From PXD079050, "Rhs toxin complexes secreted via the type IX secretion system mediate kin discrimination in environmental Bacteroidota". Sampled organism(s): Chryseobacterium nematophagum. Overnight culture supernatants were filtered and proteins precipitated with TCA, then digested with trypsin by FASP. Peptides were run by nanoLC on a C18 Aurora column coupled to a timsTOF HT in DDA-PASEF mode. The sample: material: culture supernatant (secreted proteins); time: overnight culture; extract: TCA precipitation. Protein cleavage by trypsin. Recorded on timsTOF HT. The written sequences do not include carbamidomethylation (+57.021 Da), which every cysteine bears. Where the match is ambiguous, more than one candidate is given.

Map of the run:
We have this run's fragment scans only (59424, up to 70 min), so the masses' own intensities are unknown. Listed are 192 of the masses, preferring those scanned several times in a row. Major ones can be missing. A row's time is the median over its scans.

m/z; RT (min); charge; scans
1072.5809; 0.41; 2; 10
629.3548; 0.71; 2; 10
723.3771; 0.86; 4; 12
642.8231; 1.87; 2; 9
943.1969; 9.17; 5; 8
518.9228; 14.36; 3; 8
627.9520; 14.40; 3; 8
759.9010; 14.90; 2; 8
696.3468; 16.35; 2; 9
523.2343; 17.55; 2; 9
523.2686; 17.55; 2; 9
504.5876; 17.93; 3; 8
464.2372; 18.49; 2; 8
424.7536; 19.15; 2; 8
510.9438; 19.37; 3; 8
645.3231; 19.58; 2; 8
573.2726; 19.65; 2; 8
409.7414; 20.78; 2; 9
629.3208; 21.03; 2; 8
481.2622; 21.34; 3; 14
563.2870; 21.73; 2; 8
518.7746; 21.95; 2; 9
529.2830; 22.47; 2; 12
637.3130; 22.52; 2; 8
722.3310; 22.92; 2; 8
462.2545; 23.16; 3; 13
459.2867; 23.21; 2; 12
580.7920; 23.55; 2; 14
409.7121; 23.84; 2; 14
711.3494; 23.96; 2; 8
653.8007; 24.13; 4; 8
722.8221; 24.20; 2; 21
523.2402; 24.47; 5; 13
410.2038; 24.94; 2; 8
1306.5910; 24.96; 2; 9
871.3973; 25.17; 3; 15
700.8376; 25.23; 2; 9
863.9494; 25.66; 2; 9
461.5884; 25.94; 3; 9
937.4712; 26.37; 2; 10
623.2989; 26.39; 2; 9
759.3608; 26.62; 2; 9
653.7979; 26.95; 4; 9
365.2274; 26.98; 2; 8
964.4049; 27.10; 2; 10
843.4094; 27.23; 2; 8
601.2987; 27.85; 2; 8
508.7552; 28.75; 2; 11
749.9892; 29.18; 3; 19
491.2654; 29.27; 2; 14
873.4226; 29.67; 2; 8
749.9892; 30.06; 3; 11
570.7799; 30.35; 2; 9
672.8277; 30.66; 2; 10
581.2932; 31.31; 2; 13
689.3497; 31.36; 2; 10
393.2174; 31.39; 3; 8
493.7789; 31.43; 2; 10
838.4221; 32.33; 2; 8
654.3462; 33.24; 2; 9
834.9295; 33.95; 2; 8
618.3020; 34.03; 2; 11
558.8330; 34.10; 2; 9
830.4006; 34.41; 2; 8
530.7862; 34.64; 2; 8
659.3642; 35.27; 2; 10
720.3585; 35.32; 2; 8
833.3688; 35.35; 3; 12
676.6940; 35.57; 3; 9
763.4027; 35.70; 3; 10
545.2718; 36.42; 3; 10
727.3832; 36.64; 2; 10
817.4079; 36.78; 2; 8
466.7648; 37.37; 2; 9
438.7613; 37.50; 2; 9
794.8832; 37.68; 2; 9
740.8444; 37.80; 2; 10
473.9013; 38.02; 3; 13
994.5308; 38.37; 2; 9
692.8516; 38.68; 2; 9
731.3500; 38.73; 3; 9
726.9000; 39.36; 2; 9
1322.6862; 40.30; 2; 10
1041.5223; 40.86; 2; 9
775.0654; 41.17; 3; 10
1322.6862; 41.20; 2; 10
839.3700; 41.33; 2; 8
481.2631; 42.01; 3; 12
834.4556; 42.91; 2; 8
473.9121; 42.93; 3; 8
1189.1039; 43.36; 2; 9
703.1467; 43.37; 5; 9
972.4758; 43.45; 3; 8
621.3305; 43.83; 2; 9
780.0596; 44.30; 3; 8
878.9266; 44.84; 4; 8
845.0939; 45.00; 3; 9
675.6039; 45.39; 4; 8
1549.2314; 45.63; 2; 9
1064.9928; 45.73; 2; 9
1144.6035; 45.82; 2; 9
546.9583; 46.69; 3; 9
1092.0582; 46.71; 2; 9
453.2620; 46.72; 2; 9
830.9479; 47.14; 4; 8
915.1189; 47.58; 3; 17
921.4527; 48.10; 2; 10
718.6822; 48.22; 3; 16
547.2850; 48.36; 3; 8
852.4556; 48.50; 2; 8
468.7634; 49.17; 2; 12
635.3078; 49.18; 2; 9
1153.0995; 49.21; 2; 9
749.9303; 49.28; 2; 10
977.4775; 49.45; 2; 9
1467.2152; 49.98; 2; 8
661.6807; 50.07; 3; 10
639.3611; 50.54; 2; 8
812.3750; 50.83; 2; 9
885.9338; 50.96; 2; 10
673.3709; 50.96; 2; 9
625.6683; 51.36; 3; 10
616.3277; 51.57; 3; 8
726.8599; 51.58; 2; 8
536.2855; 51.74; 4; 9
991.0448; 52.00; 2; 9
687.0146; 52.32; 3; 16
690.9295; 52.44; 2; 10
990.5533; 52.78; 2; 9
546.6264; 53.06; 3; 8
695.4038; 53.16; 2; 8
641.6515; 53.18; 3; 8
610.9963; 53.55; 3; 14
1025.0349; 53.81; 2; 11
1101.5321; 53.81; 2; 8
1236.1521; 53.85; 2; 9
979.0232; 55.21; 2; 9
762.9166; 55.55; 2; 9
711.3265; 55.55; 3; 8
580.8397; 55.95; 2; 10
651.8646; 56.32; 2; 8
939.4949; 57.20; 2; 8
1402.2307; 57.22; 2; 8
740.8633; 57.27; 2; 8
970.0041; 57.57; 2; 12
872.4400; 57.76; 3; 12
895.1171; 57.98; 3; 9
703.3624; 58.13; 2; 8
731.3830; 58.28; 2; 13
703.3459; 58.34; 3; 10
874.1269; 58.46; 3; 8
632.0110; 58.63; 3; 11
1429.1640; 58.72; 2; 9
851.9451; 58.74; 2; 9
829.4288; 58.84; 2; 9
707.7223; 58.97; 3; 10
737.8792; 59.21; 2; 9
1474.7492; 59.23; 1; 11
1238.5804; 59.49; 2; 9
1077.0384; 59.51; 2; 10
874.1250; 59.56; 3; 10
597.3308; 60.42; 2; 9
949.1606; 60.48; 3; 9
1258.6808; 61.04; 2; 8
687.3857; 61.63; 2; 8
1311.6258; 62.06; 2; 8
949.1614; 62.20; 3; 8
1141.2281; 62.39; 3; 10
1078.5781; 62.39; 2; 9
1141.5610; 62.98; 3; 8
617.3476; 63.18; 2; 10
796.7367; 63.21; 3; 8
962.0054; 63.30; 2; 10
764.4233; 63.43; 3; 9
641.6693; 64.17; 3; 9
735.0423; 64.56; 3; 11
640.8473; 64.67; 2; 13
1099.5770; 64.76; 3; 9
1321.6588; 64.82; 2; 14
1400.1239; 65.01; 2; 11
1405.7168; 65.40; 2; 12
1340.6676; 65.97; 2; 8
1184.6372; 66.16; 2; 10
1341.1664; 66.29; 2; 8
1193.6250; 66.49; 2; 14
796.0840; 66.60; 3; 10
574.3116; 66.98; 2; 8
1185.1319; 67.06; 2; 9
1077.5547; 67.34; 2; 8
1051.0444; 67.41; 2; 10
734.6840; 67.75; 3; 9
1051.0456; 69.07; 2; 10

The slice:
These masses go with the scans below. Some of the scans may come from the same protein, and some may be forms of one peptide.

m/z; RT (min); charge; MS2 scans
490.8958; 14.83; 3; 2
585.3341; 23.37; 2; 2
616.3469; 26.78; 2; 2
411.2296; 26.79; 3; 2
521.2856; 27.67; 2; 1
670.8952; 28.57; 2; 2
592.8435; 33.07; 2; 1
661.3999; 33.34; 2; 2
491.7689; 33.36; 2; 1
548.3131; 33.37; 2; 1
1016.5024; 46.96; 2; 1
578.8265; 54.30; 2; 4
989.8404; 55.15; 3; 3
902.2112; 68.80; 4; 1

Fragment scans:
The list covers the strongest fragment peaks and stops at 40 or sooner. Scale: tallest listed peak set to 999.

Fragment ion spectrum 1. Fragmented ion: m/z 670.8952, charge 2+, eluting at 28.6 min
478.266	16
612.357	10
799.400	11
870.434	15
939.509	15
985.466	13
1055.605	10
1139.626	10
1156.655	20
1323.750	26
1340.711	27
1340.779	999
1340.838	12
Peak annotations: 1055.605 y9, 1156.655 y10, 612.357 y5-NH3, 939.509 y8-NH3, 1139.626 y10-NH3, 1340.779 precursor
Top candidate: AITVNNVIANRR
Confidence: weak, 60%
Competing matches: none found
Likely interfering peptide: AIATDASYAPAYK, charge 2, m/z 671.34; its peaks: 478.266 y4, 799.400 y7, 870.434 y8, 985.466 y9

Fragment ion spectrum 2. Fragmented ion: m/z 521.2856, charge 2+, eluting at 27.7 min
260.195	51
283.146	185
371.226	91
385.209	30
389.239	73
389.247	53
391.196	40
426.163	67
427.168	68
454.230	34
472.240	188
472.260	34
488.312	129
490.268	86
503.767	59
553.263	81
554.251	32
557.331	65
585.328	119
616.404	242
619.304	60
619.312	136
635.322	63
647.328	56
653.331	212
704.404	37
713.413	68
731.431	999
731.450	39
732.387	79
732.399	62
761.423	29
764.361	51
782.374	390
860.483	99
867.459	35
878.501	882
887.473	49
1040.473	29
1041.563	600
Peak annotations: 260.195 y2, 389.239 y3, 488.312 y4, 616.404 y5, 731.431 y6, 878.501 y7, 426.163 b3, 653.331 b5, 782.374 b6, 371.226 y3-H2O, 713.413 y6-H2O, 860.483 y7-H2O, 635.322 b5-H2O, 764.361 b6-H2O, 283.146 a2, 1041.563 precursor, 391.196 internal FDK, 472.240 internal DKVE, 490.268 internal FDKV
Top candidate: YFDKVEIK
Confidence: very strong, 99%
Competing matches: none found

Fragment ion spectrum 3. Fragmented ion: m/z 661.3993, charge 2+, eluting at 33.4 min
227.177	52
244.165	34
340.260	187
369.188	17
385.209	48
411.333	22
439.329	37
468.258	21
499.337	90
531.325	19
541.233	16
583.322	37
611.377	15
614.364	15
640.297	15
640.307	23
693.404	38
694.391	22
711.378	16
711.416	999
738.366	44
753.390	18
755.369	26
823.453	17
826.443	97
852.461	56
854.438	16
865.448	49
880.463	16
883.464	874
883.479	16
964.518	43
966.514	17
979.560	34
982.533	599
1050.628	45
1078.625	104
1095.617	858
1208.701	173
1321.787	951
Peak annotations: 244.165 y2, 499.337 y4, 614.364 y5, 711.416 y6, 826.443 y7, 883.464 y8, 982.533 y9, 1095.617 y10, 1208.701 y11, 227.177 b2, 340.260 b3, 439.329 b4, 611.377 b6, 823.453 b8, 979.560 b9, 1078.625 b10, 693.404 y6-H2O, 694.391 y6-NH3, 865.448 y8-H2O, 964.518 y9-H2O, 411.333 a4, 1050.628 a10, 1321.787 precursor, 369.188 internal PDR, 385.209 internal LVGD, 468.258 internal PDRV
Top candidate: IILVGDPDRVPK
Confidence: very strong, 99%
Competing matches: none found

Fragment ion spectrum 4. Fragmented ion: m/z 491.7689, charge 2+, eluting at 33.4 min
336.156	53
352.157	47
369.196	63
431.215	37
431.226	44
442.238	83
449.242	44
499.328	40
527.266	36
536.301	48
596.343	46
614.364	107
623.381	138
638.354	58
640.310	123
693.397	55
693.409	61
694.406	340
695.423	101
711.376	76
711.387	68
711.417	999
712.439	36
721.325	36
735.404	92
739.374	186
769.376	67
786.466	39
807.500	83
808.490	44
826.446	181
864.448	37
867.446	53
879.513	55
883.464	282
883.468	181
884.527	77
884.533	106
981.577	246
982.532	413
Relative to scan 3, the neutral mass is about 339.26 Da lighter. The peaks in common include that scan's y5, y6, y7 and y8. Shifted by that mass: that scan's b9 to 640.310 (b6 here), b10 to 739.374 (b7 here).
Peak annotations: 614.364 y5, 711.417 y6, 826.446 y7, 883.464 y8, 442.238 y8 2+, 640.310 b6, 739.374 b7, 693.409 y6-H2O, 711.376 a7, 982.532 precursor
Top candidate: VGDPDRVPK
Confidence: very strong, 99%
Competing matches: none found

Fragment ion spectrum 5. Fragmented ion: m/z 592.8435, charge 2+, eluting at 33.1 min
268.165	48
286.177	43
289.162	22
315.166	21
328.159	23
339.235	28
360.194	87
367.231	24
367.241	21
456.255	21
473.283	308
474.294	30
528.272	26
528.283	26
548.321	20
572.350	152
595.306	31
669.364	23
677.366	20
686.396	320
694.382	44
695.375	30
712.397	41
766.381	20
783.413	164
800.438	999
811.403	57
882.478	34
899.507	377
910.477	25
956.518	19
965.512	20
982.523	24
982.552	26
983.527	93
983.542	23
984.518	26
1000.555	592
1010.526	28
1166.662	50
Peak annotations: 289.162 y2, 360.194 y3, 473.283 y4, 572.350 y5, 686.396 y6, 800.438 y7, 899.507 y8, 1000.555 y9, 286.177 b3, 712.397 b7, 456.255 y4-NH3, 669.364 y6-NH3, 783.413 y7-NH3, 882.478 y8-NH3, 982.552 y9-H2O, 983.527 y9-NH3, 548.321 y10-H2O 2+, 268.165 b3-H2O, 367.231 b4-H2O, 694.382 b7-H2O, 695.375 b7-NH3, 315.166 internal TVN, 328.159 internal VNN
Top candidate: AITVNNVIANR
Confidence: very strong, 99%
Competing matches: none found

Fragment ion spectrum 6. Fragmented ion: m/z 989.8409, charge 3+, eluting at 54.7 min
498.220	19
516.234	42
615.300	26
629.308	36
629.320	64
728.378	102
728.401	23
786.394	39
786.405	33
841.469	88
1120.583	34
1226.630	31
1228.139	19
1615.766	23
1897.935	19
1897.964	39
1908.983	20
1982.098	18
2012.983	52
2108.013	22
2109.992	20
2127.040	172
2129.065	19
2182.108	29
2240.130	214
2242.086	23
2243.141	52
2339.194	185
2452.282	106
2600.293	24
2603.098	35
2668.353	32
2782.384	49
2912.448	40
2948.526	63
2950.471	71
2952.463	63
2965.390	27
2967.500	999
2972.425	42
Peak annotations: 786.394 y7, 1897.964 y17, 2012.983 y18, 2127.040 y19, 2240.130 y20, 1120.583 y20 2+, 2339.194 y21, 2452.282 y22, 1226.630 y22 2+, 2668.353 y24, 516.234 b5, 629.320 b6, 728.378 b7, 841.469 b8, 2182.108 b20, 2109.992 y19-NH3, 498.220 b5-H2O, 2967.500 precursor
Top candidate: LADSELVLNDDGSVYHLNLLPEDIANK
Confidence: strong, 90%
Competing matches: none found

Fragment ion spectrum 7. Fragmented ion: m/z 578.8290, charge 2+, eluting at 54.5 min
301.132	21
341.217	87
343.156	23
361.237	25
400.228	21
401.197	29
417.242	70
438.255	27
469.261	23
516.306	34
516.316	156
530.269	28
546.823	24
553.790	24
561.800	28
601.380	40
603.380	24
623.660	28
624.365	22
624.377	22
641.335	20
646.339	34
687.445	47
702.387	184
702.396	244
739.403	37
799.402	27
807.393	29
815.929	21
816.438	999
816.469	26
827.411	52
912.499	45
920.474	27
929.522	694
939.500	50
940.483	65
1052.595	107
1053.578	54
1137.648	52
Peak annotations: 417.242 y3, 516.316 y4, 702.396 y5, 816.438 y6, 929.522 y7, 341.217 b3, 641.335 b5, 799.402 y6-NH3, 912.499 y7-NH3, 301.132 internal NW
Top candidate: NLINWVLER
Confidence: very strong, 99%
Competing matches: none found

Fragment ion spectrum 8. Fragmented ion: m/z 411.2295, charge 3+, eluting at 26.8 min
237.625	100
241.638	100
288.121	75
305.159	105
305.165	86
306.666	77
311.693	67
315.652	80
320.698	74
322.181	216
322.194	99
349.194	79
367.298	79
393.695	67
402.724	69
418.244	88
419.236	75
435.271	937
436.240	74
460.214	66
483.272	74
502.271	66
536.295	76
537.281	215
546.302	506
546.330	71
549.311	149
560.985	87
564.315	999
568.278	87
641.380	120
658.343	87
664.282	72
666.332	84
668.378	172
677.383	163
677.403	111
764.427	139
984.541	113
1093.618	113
Peak annotations: 322.194 y2, 435.271 y3, 564.315 y4, 677.403 y5, 764.427 y6, 668.378 b6, 305.159 y2-NH3, 418.244 y3-NH3, 546.302 y4-H2O, 984.541 y8-H2O, 349.194 b3-H2O, 537.281 b5-H2O
Top candidate: TKHTSLELFR
Confidence: very strong, 99%
Competing matches: none found

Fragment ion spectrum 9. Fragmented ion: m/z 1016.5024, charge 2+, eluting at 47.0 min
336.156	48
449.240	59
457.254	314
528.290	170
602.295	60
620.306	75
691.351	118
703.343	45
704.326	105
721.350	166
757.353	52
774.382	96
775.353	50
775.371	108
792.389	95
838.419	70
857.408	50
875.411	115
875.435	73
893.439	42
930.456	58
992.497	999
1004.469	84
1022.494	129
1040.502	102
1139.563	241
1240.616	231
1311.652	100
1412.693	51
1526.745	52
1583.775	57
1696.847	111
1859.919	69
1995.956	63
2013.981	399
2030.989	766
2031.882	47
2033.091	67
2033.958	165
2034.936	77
Peak annotations: 457.254 y4, 528.290 y5, 691.351 y6, 838.419 y7, 992.497 y9, 1139.563 y10, 1240.616 y11, 1311.652 y12, 1412.693 y13, 1526.745 y14, 1583.775 y15, 1696.847 y16, 1859.919 y17, 930.456 y17 2+, 336.156 b3, 449.240 b4, 620.306 b6, 721.350 b7, 792.389 b8, 893.439 b9, 1040.502 b10, 602.295 b6-H2O, 703.343 b7-H2O, 704.326 b7-NH3, 774.382 b8-H2O, 775.353 b8-NH3, 875.435 b9-H2O, 1022.494 b10-H2O
Top candidate: ATYLGNTATFPGFYAPQGR
Confidence: very strong, 99%
Competing matches: none found

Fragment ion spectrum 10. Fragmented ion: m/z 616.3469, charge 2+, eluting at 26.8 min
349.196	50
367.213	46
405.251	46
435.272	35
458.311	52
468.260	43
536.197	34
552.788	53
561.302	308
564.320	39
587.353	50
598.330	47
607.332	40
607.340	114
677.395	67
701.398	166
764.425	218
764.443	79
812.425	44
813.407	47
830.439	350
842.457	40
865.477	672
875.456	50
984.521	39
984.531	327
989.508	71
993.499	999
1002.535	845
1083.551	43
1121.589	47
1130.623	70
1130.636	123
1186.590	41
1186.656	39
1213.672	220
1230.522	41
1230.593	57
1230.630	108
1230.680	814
Same neutral mass as scan 8, at another charge and at about the same time. Recurring here: that scan's y3, y4, y5 and y6.
Peak annotations: 435.272 y3, 564.320 y4, 677.395 y5, 764.425 y6, 865.477 y7, 1002.535 y8, 1130.636 y9, 367.213 b3, 468.260 b4, 984.521 y8-H2O, 349.196 b3-H2O, 607.340 precursor-H2O 2+
Top candidate: TKHTSLELFR
Confidence: very strong, 99%
Competing matches: none found

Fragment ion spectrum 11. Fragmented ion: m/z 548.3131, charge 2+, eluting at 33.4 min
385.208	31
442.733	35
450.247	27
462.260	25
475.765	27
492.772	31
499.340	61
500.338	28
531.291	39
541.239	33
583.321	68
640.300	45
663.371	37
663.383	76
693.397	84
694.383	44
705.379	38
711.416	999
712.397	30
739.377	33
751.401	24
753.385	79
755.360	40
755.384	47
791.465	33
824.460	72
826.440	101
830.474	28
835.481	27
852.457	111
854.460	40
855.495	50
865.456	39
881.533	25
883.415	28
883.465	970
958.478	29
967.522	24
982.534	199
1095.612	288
Relative to scan 4, this peptide measures about 113.09 Da heavier. The peaks in common include that scan's y6, y7 and y8. Moved by the same mass: scan 4's b6 to 753.385 (b7 here), b7 to 852.457 (b8 here).
Peak annotations: 499.340 y4, 711.416 y6, 826.440 y7, 883.465 y8, 982.534 y9, 385.208 b4, 753.385 b7, 852.457 b8, 694.383 y6-NH3, 865.456 y8-H2O, 824.460 a8, 1095.612 precursor
Top candidate: LVGDPDRVPK
Confidence: very strong, 99%
Competing matches: none found

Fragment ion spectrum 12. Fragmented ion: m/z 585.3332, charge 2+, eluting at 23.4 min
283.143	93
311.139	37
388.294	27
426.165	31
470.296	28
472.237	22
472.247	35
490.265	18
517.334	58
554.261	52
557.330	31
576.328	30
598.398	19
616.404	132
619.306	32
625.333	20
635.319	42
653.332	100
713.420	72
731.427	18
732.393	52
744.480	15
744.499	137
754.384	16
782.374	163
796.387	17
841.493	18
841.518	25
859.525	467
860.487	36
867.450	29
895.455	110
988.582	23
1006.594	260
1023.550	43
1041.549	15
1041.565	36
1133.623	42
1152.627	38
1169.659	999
Compared with scan 2, the neutral mass is about 128.10 Da heavier. Shared peaks include scan 2's b3, b5 and b6. Shifted by that mass: that scan's y2 to 388.294 (y3 here), y3 to 517.334 (y4 here), y4 to 616.404 (y5 here), y5 to 744.499 (y6 here), y6 to 859.525 (y7 here).
Peak annotations: 388.294 y3, 517.334 y4, 616.404 y5, 744.499 y6, 859.525 y7, 1006.594 y8, 311.139 b2, 426.165 b3, 554.261 b4, 653.332 b5, 782.374 b6, 895.455 b7, 1023.550 b8, 598.398 y5-H2O, 841.518 y7-H2O, 988.582 y8-H2O, 635.319 b5-H2O, 283.143 a2, 625.333 a5, 576.328 precursor-H2O 2+, 1169.659 precursor, 470.296 internal KVEI, 490.265 internal FDKV
Top candidate: YFDKVEIKK
Confidence: very strong, 99%
Competing matches: none found

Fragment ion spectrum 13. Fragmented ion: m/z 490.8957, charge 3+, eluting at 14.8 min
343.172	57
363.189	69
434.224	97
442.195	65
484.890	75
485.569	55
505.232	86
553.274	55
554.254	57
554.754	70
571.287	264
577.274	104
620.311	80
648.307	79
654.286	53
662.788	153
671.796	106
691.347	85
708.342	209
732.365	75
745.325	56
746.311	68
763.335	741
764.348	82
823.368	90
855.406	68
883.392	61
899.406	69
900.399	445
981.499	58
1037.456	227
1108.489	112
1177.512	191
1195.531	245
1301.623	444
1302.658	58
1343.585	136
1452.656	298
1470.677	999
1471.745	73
Peak annotations: 363.189 y3, 434.224 y4, 571.287 y5, 708.342 y6, 823.368 y7, 343.172 b3, 577.274 b5, 648.307 b6, 763.335 b7, 900.399 b8, 1037.456 b9, 1108.489 b10, 554.754 b10 2+, 1195.531 b11, 662.788 b12 2+, 553.274 y5-H2O, 554.254 y5-NH3, 745.325 b7-H2O, 746.311 b7-NH3, 442.195 b8-NH3 2+, 1177.512 b11-H2O, 654.286 b12-NH3 2+, 620.311 a6, 484.890 precursor-H2O 3+, 1470.677 precursor
Top candidate: RGEFSADHHASEK
Confidence: very strong, 99%
Competing matches: none found

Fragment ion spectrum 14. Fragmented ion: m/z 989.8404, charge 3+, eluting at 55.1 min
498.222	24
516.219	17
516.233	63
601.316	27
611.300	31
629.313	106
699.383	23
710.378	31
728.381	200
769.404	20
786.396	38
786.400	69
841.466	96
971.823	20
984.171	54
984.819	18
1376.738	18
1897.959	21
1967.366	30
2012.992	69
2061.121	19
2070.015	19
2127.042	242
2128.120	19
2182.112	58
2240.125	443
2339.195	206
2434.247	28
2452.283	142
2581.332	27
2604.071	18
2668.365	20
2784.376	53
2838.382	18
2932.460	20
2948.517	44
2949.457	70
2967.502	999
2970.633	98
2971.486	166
The same precursor as scan 6 and at about the same time. Recurring here: scan 6's y7, y17, y18, y19, y20, y21, y22 and y24.
Peak annotations: 786.400 y7, 1376.738 y12, 1897.959 y17, 2012.992 y18, 2127.042 y19, 2240.125 y20, 2339.195 y21, 2452.283 y22, 2581.332 y23, 2668.365 y24, 516.233 b5, 629.313 b6, 728.381 b7, 841.466 b8, 2182.112 b20, 2434.247 y22-H2O, 498.222 b5-H2O, 611.300 b6-H2O, 710.378 b7-H2O, 601.316 a6, 984.171 precursor-NH3 3+, 2967.502 precursor
Top candidate: LADSELVLNDDGSVYHLNLLPEDIANK
Confidence: strong, 90%
Competing matches: none found

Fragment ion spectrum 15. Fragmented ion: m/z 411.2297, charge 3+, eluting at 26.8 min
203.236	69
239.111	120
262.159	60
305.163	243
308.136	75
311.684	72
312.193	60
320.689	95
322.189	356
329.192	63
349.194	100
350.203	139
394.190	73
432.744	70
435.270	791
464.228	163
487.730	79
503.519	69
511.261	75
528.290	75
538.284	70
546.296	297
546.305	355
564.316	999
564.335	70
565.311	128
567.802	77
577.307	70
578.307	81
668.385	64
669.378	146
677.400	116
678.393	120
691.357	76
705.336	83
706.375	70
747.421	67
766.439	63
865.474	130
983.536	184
Same precursor as scan 8 and at about the same time. Recurring here: scan 8's b6, y2, y3, y4 and y5.
Peak annotations: 322.189 y2, 435.270 y3, 564.316 y4, 677.400 y5, 865.474 y7, 668.385 b6, 305.163 y2-NH3, 546.305 y4-H2O, 349.194 b3-H2O
Top candidate: TKHTSLELFR
Confidence: very strong, 99%
Competing matches: none found

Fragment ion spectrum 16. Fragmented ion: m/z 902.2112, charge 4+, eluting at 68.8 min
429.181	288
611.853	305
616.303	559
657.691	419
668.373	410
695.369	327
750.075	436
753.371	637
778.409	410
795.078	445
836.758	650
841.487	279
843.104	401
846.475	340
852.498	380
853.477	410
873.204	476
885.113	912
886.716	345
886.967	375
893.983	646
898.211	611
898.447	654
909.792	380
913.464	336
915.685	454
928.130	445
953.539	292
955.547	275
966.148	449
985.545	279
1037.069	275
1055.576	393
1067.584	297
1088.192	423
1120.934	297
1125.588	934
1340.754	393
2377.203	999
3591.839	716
Peak annotations: 852.498 y8, 953.539 y9, 753.371 y13 2+, 893.983 b16 2+, 750.075 b20 3+, 885.113 b23 3+, 985.545 b18-NH3 2+
Top candidate: LKAIDDKFLETLNDLGVTNFEM[+15.9949]ETSAIYALSK
Confidence: weak, 60%
Competing matches: none found

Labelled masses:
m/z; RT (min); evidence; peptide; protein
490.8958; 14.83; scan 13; RGEFSADHHASEK; Uridine phosphorylase (A0A3M7LD01)
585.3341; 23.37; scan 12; YFDKVEIKK; Uridine phosphorylase (A0A3M7LD01)
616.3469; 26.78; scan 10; TKHTSLELFR; Uridine phosphorylase (A0A3M7LD01)
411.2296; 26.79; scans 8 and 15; TKHTSLELFR; Uridine phosphorylase (A0A3M7LD01)
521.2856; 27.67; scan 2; YFDKVEIK; Uridine phosphorylase (A0A3M7LD01)
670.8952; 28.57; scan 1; AITVNNVIANRR (uncertain); Uridine phosphorylase (A0A3M7LD01), if the peptide is right
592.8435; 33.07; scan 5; AITVNNVIANR; Uridine phosphorylase (A0A3M7LD01)
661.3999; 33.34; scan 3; IILVGDPDRVPK; Uridine phosphorylase (A0A3M7LD01)
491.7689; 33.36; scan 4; VGDPDRVPK; Uridine phosphorylase (A0A3M7LD01)
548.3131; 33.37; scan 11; LVGDPDRVPK; Uridine phosphorylase (A0A3M7LD01)
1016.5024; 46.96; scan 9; ATYLGNTATFPGFYAPQGR; Uridine phosphorylase (A0A3M7LD01)
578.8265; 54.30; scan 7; NLINWVLER; Uridine phosphorylase (A0A3M7LD01)
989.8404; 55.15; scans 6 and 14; LADSELVLNDDGSVYHLNLLPEDIANK; Uridine phosphorylase (A0A3M7LD01)
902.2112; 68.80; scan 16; LKAIDDKFLETLNDLGVTNFEM[+15.9949]ETSAIYALSK (uncertain); Uridine phosphorylase (A0A3M7LD01), if the peptide is right

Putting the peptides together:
- Scans 2, 3, 4, 5, 6, 7, 8, 9, 10, 11, 12, 13, 14 and 15: 11 peptides of Uridine phosphorylase (D1632_10010, A0A3M7LD01). These scans cover residues 5-43, 47-55, 106-115, 189-207, 248-258 and 260-281 of its 284 residues. Scans 1 and 16 may belong here too.